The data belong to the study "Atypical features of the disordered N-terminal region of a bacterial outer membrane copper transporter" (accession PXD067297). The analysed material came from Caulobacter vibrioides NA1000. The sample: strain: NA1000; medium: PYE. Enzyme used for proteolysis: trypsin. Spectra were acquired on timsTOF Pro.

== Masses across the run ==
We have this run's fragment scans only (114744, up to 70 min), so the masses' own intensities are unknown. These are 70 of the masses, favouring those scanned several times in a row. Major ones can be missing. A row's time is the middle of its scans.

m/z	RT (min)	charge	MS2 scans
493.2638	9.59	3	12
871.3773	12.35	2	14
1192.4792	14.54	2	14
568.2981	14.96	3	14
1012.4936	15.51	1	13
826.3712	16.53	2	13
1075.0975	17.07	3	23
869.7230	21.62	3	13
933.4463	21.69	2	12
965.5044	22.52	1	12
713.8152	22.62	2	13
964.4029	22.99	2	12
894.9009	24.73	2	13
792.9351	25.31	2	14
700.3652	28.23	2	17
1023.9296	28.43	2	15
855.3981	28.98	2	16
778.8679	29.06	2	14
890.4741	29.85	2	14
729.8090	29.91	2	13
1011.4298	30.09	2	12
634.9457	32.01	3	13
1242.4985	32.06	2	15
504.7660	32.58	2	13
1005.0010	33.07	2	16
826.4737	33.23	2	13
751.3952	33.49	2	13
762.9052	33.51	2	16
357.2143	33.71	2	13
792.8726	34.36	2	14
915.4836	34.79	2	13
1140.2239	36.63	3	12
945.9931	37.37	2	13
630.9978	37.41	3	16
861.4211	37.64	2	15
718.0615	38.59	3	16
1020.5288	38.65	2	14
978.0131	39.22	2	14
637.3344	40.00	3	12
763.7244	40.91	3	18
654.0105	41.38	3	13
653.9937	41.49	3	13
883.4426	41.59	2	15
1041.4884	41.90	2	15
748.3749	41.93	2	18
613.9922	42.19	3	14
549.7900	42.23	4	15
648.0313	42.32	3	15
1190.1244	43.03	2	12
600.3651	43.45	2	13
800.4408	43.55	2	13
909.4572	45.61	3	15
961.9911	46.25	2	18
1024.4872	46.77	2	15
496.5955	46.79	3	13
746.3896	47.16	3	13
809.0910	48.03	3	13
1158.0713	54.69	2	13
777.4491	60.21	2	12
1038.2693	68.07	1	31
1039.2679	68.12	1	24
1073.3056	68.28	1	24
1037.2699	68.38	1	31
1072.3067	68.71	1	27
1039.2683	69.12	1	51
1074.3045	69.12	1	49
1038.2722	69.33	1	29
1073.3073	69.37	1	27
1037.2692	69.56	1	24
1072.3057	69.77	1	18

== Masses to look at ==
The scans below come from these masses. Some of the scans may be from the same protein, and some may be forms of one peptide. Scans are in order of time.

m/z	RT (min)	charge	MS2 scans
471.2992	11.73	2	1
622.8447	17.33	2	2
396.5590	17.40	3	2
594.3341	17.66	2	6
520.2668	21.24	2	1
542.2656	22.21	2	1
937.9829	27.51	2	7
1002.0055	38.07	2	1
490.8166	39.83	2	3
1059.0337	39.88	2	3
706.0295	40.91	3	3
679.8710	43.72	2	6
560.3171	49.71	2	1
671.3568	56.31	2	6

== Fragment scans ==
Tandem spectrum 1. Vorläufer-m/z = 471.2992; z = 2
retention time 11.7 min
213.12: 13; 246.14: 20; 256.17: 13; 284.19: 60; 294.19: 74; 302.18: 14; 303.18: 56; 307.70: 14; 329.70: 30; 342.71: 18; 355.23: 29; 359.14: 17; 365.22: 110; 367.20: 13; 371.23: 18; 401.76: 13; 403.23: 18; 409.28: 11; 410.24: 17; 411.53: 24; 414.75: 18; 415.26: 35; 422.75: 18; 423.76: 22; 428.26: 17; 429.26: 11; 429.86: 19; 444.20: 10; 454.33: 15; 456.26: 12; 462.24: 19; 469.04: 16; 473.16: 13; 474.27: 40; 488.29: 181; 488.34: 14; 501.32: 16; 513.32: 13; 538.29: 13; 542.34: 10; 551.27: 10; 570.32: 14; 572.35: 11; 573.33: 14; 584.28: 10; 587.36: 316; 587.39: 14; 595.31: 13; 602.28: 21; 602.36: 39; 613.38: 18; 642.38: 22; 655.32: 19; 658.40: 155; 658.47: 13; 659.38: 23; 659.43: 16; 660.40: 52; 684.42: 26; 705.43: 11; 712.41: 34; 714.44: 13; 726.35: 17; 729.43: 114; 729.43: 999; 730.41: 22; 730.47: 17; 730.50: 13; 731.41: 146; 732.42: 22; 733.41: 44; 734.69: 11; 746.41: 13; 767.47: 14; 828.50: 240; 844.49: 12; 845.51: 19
Ranking:
#1 IVAAVK(cam)GAR (confidence 75%)
From: Succinate--CoA ligase [ADP-forming] subunit beta (sucC, B8GYZ1), if the peptide is right
Peak labels: 729.43 = y7; 587.36 = y5; 828.50 = y8; 488.29 = y4; 658.40 = y6; 365.22 = y7(2+); 294.19 = y5(2+); 303.18 = y3; 712.41 = y7-NH3; 329.70 = y6(2+); 355.23 = b4; 414.75 = y8(2+); 767.47 = b8

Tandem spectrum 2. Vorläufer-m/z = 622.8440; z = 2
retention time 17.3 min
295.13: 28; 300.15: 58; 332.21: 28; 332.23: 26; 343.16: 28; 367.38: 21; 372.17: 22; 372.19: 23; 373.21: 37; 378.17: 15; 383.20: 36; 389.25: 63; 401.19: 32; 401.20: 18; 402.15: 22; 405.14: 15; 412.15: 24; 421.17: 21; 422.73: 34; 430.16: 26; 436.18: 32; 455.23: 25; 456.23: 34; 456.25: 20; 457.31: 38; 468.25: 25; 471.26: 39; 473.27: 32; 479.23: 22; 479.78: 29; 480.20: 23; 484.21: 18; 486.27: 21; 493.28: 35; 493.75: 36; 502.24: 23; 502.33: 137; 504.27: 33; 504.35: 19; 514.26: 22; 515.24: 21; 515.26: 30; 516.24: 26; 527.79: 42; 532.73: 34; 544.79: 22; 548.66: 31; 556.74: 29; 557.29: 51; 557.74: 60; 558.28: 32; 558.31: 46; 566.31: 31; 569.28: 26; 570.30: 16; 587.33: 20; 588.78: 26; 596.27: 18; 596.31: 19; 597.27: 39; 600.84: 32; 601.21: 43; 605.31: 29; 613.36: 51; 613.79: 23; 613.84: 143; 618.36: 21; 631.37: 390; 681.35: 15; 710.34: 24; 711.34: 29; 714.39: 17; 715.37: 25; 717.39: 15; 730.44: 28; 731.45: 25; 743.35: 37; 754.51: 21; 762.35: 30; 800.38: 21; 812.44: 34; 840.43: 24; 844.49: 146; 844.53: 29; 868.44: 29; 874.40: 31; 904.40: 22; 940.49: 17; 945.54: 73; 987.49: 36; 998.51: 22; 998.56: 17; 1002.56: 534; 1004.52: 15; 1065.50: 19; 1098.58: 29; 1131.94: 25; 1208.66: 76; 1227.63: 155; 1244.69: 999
Ranking:
#1 LEGTNVELGK(cam)K (confidence 90%)
From: Succinate--CoA ligase [ADP-forming] subunit beta (sucC, B8GYZ1)
Peak labels: 1002.56 = y9; 631.37 = y5; 844.49 = y7; 613.84 = precursor-H2O(2+); 502.33 = y4; 945.54 = y8; 389.25 = y3; 300.15 = b3; 557.29 = y10-H2O(2+); 613.36 = y5-H2O; 373.21 = a4; 743.35 = b7; 473.27 = y8(2+); 566.31 = y10(2+); 1098.58 = b10; 343.16 = int(NVE); 730.44 = y6; 332.23 = y2; 515.24 = b5; 596.31 = b6-H2O; 401.20 = b4

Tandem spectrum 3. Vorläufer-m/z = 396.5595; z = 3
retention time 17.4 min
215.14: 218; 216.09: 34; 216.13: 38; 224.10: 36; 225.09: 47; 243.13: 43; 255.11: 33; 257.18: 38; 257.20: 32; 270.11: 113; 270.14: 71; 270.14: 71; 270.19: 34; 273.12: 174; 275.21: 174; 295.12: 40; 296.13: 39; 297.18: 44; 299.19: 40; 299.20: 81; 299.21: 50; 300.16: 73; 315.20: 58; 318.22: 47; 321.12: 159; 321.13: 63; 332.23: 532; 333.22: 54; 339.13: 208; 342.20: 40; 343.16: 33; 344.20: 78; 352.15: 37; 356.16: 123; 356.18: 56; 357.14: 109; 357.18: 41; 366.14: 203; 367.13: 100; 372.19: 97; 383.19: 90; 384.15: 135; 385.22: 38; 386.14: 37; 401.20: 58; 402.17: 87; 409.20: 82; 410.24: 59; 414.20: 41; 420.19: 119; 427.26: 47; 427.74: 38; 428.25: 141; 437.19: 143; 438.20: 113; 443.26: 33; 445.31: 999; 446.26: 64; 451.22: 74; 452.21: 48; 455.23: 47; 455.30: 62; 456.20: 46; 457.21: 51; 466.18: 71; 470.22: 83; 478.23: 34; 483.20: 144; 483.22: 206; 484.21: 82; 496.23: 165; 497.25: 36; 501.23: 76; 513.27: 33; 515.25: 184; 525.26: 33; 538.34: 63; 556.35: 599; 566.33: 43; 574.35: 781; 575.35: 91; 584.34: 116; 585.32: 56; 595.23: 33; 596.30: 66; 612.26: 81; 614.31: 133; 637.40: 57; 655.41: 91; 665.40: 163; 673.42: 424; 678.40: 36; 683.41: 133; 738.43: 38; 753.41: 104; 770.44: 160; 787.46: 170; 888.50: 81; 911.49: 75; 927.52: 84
Compared with scan 2, this peptide measures about 57.02 Da lighter. Shared peaks include that scan's b3, b4 and b5. Shifted by that mass: that scan's y2 to 275.21, y3 to 332.23, y4 to 445.31, y5 to 574.35, y6 to 673.42.
Ranking:
#1 LEGTNVELGKK (confidence 99%)
From: Succinate--CoA ligase [ADP-forming] subunit beta (sucC, B8GYZ1)
Peak labels: 445.31 = y4; 574.35 = y5; 556.35 = y5-H2O; 332.23 = y3; 673.42 = y6; 215.14 = a2; 515.25 = b5; 273.12 = int(GTN); 275.21 = y2; 787.46 = y7; 770.44 = y7-NH3; 428.25 = int(ELGK); 614.31 = b6; 372.19 = int(GTNV); 655.41 = y6-H2O; 383.19 = b4-H2O; 927.52 = y9-H2O; 888.50 = y8; 300.16 = b3; 596.30 = b6-H2O; 401.20 = b4; 315.20 = y3-NH3; 299.21 = int(LGK); 243.13 = b2; 342.20 = int(VEL); 255.11 = int(GTN-H2O); 257.20 = y2-H2O

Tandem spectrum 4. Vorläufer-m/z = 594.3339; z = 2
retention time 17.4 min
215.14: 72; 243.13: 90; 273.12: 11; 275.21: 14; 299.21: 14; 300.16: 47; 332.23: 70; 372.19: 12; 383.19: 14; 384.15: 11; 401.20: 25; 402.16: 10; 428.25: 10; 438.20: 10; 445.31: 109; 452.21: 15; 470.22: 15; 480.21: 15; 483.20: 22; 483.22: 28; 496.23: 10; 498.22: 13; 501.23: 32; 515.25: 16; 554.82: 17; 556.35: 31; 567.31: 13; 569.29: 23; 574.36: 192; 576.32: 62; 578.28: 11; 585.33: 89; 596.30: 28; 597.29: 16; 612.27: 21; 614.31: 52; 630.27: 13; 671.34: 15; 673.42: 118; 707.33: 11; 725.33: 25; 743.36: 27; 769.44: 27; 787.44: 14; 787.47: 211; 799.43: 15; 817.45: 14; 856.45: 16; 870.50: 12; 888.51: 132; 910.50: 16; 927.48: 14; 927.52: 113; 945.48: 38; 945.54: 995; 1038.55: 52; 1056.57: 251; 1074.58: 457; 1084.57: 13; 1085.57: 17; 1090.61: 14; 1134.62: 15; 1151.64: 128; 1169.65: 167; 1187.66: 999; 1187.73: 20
The same neutral mass as scan 3, in a different charge state and at about the same time. Recurring here: scan 3's b6, y2, y3, y4, y5, y6, y7 and y8.
Ranking:
#1 LEGTNVELGKK (confidence 99%)
From: Succinate--CoA ligase [ADP-forming] subunit beta (sucC, B8GYZ1)
Peak labels: 1187.66 = precursor; 945.54 = y9; 1074.58 = y10; 1056.57 = y10-H2O; 787.47 = y7; 574.36 = y5; 888.51 = y8; 673.42 = y6; 927.52 = y9-H2O; 445.31 = y4; 243.13 = b2; 585.33 = precursor-H2O(2+); 215.14 = a2; 332.23 = y3; 614.31 = b6; 300.16 = b3; 556.35 = y5-H2O; 596.30 = b6-H2O; 743.36 = b7; 401.20 = b4; 597.29 = b6-NH3; 856.45 = b8; 515.25 = b5; 299.21 = int(LGK); 275.21 = y2; 383.19 = b4-H2O; 498.22 = b5-NH3; 372.19 = int(GTNV); 870.50 = y8-H2O; 273.12 = int(GTN); 402.16 = int(EGTN); 428.25 = int(ELGK)

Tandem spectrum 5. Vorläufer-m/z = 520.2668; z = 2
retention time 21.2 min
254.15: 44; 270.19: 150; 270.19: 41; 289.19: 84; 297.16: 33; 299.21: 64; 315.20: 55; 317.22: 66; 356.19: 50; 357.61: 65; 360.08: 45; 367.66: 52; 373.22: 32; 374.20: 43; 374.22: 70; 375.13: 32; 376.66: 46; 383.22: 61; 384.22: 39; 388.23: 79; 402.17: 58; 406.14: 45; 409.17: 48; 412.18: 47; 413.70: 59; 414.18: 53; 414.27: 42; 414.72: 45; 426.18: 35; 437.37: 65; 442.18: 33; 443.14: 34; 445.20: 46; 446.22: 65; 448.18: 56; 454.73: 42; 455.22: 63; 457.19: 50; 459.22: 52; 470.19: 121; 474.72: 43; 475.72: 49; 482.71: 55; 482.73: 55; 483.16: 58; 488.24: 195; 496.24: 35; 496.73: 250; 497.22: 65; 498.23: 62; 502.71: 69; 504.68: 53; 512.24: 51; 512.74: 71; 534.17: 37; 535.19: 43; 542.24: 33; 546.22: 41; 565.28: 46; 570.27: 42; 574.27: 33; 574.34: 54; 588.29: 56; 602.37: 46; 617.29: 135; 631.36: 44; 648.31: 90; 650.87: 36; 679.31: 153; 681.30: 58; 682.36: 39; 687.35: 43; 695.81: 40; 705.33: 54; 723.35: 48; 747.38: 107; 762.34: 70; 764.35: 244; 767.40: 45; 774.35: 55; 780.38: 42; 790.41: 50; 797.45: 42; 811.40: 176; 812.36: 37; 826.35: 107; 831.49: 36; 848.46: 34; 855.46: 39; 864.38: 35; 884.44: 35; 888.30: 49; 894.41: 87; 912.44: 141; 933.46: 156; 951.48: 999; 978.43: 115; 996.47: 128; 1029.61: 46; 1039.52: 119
Ranking: no peptide assigned

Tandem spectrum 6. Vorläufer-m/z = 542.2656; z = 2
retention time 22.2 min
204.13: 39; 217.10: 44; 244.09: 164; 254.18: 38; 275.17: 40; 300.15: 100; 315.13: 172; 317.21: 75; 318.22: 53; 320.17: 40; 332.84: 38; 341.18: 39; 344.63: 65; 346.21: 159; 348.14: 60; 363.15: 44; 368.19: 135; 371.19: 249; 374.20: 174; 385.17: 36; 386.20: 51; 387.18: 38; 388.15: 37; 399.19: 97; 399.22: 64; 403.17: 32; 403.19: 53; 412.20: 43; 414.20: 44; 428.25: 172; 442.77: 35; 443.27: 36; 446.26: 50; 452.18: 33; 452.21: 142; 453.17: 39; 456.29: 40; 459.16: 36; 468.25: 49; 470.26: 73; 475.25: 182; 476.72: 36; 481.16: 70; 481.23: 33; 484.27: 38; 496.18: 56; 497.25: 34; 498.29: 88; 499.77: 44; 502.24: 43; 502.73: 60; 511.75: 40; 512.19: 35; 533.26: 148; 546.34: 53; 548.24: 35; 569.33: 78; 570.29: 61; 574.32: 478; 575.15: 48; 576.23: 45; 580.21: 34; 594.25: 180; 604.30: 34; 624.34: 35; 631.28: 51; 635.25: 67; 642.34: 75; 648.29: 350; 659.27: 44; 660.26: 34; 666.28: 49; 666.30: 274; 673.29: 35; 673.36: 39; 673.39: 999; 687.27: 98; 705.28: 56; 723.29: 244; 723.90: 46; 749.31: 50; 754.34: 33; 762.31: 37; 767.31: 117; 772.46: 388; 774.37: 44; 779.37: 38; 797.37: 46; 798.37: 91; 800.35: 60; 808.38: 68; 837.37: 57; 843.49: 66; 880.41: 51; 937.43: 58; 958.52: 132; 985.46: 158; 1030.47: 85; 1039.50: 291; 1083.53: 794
Ranking: no confident match

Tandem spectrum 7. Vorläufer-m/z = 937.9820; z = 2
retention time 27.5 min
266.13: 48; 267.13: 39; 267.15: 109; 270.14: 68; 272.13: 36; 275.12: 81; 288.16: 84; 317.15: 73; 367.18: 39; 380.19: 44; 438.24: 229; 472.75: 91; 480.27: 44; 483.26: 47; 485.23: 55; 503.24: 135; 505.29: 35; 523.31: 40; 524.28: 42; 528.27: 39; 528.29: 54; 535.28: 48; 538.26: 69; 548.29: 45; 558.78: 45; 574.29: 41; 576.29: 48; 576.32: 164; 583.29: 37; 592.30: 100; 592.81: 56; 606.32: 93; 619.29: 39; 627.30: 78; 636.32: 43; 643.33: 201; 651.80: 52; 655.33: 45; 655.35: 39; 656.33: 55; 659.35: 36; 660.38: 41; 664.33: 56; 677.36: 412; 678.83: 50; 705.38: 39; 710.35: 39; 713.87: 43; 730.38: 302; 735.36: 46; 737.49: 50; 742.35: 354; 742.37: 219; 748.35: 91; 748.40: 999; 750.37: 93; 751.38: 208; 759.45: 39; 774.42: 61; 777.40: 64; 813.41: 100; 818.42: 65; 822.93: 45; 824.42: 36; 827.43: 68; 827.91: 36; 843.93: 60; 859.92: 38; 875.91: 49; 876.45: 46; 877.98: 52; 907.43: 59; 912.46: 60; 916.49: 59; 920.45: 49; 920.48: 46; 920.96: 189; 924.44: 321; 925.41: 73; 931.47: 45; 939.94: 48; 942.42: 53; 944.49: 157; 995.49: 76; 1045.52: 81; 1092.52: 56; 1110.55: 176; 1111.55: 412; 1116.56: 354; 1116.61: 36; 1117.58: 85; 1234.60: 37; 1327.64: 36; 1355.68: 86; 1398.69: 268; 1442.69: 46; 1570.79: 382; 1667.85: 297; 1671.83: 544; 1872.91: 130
Ranking: unidentified

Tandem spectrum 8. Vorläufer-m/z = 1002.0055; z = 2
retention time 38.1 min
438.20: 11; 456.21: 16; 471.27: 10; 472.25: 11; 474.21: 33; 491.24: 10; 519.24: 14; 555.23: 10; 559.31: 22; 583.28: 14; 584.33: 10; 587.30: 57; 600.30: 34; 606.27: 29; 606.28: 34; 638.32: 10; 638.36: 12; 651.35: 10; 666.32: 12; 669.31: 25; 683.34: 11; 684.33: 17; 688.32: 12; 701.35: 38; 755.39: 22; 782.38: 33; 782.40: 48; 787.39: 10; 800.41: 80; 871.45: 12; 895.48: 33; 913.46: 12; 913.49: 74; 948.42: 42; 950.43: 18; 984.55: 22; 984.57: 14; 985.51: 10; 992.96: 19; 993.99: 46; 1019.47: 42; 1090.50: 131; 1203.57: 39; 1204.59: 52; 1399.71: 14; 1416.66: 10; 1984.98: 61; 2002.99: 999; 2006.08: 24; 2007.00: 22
Ranking:
#1 ISESGLNVIAANDLSDGAEK (confidence 90%)
From: Succinate--CoA ligase [ADP-forming] subunit beta (sucC, B8GYZ1)
Peak labels: 2002.99 = precursor; 1090.50 = y11; 800.41 = b8; 913.49 = b9; 587.30 = b6; 782.40 = b8-H2O; 1019.47 = y10; 948.42 = y9; 1203.57 = y12; 701.35 = b7; 606.28 = y6; 474.21 = b5; 895.48 = b9-H2O; 984.55 = b10; 559.31 = a6; 684.33 = b7-NH3; 456.21 = b5-H2O; 519.24 = y5; 683.34 = b7-H2O

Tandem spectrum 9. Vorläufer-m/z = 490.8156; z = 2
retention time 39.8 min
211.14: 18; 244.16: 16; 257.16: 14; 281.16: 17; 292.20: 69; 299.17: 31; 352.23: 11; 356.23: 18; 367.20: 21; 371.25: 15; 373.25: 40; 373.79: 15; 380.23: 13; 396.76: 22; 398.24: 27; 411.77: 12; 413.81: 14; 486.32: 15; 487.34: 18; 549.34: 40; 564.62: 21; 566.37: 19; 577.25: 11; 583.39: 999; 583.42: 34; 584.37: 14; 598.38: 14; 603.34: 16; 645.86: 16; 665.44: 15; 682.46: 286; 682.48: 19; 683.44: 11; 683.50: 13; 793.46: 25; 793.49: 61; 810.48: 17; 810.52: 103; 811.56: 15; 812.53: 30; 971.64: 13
Ranking:
#1 GLQVPLVVR (confidence 99%)
From: Succinate--CoA ligase [ADP-forming] subunit beta (sucC, B8GYZ1)
Peak labels: 583.39 = y5; 682.46 = y6; 810.52 = y7; 292.20 = y5(2+); 793.49 = y7-NH3; 373.25 = y3; 299.17 = b3; 398.24 = b4; 566.37 = y5-NH3; 356.23 = y3-NH3; 281.16 = b3-H2O; 665.44 = y6-NH3; 257.16 = y2-NH3; 380.23 = b4-H2O

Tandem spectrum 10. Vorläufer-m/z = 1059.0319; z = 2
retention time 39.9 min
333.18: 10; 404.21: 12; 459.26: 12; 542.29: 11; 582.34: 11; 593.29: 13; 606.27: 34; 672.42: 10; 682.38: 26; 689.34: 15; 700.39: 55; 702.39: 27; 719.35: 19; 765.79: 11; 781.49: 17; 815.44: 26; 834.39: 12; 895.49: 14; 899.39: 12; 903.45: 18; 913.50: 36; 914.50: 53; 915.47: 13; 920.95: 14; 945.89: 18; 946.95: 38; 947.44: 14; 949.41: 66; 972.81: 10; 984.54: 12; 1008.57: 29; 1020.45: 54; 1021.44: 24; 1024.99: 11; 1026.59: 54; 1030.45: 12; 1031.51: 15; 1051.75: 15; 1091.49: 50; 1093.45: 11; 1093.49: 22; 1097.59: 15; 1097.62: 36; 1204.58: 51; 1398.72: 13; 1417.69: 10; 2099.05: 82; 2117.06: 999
Ranking:
#1 IISESGLNVIAAN(deam)DLSDGAEK (confidence 90%)
From: Succinate--CoA ligase [ADP-forming] subunit beta (sucC, B8GYZ1)
Peak labels: 2117.06 = precursor; 949.41 = y9; 700.39 = b7; 1026.59 = b10; 1020.45 = y10; 1204.58 = y12; 1091.49 = y11; 913.50 = b9; 1097.62 = b11; 606.27 = y6; 1008.57 = b10-H2O; 682.38 = b7-H2O; 719.35 = y7; 895.49 = b9-H2O; 1398.72 = b14; 404.21 = y4; 834.39 = y8; 1417.69 = y14

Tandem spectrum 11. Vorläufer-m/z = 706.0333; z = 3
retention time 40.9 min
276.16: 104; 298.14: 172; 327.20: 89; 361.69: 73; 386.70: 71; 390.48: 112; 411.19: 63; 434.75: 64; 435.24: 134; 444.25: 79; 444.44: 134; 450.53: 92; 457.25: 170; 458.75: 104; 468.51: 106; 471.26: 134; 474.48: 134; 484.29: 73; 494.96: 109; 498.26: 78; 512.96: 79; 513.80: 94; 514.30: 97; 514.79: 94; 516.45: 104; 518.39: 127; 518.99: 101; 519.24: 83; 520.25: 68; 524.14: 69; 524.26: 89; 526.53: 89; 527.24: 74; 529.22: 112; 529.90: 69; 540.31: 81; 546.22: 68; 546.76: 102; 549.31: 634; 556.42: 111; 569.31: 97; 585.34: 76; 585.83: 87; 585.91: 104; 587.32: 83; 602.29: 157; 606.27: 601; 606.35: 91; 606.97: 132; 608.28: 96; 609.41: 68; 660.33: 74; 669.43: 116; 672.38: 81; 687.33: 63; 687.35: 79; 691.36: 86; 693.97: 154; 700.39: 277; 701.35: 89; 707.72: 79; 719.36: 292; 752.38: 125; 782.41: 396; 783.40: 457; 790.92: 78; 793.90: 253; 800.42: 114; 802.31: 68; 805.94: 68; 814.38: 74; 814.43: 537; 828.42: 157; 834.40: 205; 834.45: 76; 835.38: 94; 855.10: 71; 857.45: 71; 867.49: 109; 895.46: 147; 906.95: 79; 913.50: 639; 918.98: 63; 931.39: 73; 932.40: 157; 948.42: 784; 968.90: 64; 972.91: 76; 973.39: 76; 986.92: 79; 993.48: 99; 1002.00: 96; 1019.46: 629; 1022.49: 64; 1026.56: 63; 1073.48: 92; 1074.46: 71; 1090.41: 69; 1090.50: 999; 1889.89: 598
Compared with scan 10, this peptide measures about 0.97 Da lighter. Recurring here: that scan's b7, b9, y6 and y7. Moved by the same mass: scan 10's y9 to 948.42, y10 to 1019.46, y11 to 1090.50.
Ranking:
#1 IISESGLNVIAANDLSDGAEK (confidence 99%)
From: Succinate--CoA ligase [ADP-forming] subunit beta (sucC, B8GYZ1)
Peak labels: 1090.50 = y11; 948.42 = y9; 913.50 = b9; 1019.46 = y10; 606.27 = y6; 1889.89 = y19; 814.43 = b8; 719.36 = y7; 700.39 = b7; 793.90 = y16(2+); 602.29 = y12(2+); 828.42 = y17-H2O(2+); 276.16 = y2; 993.48 = y20-NH3(2+); 1002.00 = y20(2+); 1073.48 = y11-NH3; 327.20 = int(LNV); 701.35 = y7-H2O; 519.24 = y5; 931.39 = y9-NH3

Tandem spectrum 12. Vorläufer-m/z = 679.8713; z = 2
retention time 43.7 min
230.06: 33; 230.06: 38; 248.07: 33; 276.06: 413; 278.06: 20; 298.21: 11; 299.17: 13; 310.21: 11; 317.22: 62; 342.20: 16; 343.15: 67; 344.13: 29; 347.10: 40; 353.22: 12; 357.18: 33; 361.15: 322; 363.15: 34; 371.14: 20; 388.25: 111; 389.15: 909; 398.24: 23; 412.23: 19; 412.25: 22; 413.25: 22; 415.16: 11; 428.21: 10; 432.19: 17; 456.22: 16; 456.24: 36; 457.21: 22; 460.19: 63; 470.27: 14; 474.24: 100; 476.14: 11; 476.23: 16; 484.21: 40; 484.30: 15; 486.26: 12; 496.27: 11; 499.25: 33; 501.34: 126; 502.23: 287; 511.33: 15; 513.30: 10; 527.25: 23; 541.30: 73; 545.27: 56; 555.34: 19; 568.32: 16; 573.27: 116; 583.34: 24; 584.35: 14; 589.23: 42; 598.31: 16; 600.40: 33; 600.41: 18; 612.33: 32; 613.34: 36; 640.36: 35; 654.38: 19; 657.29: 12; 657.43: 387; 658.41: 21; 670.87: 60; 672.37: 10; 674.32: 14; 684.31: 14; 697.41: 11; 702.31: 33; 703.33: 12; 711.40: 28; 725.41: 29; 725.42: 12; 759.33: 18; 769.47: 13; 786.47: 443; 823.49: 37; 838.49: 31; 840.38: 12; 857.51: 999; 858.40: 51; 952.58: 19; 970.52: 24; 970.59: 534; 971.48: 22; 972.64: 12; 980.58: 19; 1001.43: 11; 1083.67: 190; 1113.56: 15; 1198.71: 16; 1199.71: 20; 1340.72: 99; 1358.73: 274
Ranking:
#1 C(cam)DIIAEGVIAAVK (confidence 99%)
From: Succinate--CoA ligase [ADP-forming] subunit beta (sucC, B8GYZ1)
Peak labels: 857.51 = y9; 389.15 = b3; 970.59 = y10; 786.47 = y8; 276.06 = b2; 657.43 = y7; 361.15 = a3; 502.23 = b4; 1358.73 = precursor; 1083.67 = y11; 501.34 = y5; 573.27 = b5; 388.25 = y4; 474.24 = a4; 317.22 = y3; 670.87 = precursor-H2O(2+); 545.27 = a5; 858.40 = b8; 702.31 = b6; 248.07 = a2; 971.48 = b9; 371.14 = b3-H2O; 1199.71 = y12 isotope; 952.58 = y10-H2O; 759.33 = b7; 342.20 = int(DII); 1198.71 = y12; 1113.56 = b11; 684.31 = b6-H2O; 674.32 = a6; 840.38 = b8-H2O; 298.21 = int(IIA)

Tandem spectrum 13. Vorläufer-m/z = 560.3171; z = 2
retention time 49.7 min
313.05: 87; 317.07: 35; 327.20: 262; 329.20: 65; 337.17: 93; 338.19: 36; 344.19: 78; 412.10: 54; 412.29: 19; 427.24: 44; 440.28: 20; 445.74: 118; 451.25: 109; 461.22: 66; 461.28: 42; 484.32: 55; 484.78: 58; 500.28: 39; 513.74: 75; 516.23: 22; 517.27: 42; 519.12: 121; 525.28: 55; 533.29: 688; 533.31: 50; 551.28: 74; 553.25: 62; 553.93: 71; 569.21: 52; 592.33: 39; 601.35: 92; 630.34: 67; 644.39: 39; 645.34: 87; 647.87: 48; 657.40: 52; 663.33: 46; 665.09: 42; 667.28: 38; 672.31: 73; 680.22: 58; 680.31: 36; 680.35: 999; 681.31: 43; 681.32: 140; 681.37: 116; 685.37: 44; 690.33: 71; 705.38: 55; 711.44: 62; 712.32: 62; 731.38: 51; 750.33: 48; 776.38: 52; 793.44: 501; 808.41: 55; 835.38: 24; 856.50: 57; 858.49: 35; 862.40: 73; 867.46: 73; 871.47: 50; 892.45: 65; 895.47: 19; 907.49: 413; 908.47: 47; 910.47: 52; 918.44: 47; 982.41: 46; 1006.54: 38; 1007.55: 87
Ranking:
#1 LVNIFGGIMR (confidence 99%)
From: Succinate--CoA ligase [ADP-forming] subunit beta (sucC, B8GYZ1)
Peak labels: 680.35 = y6; 533.29 = y5; 793.44 = y7; 907.49 = y8; 327.20 = b3; 445.74 = y8-NH3(2+); 663.33 = y6-NH3; 644.39 = b6; 1006.54 = y9; 440.28 = b4; 412.29 = a4

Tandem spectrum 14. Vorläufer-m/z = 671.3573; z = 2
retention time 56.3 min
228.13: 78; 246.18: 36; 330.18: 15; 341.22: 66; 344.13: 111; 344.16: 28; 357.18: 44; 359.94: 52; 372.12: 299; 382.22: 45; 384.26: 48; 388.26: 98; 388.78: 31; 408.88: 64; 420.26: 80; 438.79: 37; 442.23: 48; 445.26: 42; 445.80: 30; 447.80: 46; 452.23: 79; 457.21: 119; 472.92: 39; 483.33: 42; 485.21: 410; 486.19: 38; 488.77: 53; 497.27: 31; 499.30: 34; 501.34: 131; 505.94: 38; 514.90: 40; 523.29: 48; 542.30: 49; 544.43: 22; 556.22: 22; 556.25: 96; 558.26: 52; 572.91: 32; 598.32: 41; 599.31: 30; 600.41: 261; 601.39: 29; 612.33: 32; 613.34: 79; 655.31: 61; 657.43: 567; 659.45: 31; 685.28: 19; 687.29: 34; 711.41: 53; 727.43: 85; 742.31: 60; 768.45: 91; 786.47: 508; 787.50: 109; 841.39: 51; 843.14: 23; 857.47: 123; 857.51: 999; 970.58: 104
Relative to scan 12, this peptide measures about 17.03 Da lighter. Shared peaks include scan 12's y4, y5, y7, y8, y9 and y10. Shifted by that mass: scan 12's b3 to 372.12, b4 to 485.21, b5 to 556.25, b6 to 685.28, b7 to 742.31.
Ranking:
#1 C(pyrocam)DIIAEGVIAAVK (confidence 70%)
From: Succinate--CoA ligase [ADP-forming] subunit beta (sucC, B8GYZ1), if the peptide is right
Peak labels: 857.51 = y9; 657.43 = y7; 786.47 = y8; 485.21 = b4; 372.12 = b3; 600.41 = y6; 501.34 = y5; 457.21 = a4; 344.13 = a3; 970.58 = y10; 388.26 = y4; 556.25 = b5; 768.45 = y8-H2O; 420.26 = y9-H2O(2+); 341.22 = int(GVIA); 742.31 = b7; 841.39 = b8; 246.18 = y2; 685.28 = b6

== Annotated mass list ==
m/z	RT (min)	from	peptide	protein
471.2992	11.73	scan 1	IVAAVK(cam)GAR (uncertain)	sucC, if the peptide is right
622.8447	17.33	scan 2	LEGTNVELGK(cam)K	sucC
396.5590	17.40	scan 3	LEGTNVELGKK	sucC
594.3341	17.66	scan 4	LEGTNVELGKK	sucC
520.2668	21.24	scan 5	unknown	-
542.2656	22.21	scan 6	unknown	-
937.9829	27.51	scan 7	unknown	-
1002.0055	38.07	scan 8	ISESGLNVIAANDLSDGAEK	sucC
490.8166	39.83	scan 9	GLQVPLVVR	sucC
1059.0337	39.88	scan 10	IISESGLNVIAAN(deam)DLSDGAEK	sucC
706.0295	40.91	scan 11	IISESGLNVIAANDLSDGAEK	sucC
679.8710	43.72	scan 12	C(cam)DIIAEGVIAAVK	sucC
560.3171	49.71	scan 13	LVNIFGGIMR	sucC
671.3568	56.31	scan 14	C(pyrocam)DIIAEGVIAAVK (uncertain)	sucC, if the peptide is right

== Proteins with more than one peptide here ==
- Scans 2, 3, 4, 8, 9, 10, 11, 12 and 13: 6 peptides of Succinate--CoA ligase [ADP-forming] subunit beta (sucC, B8GYZ1). These scans cover residues 325-347 and 350-390 of its 399 residues. Scans 1 and 14 may belong here too.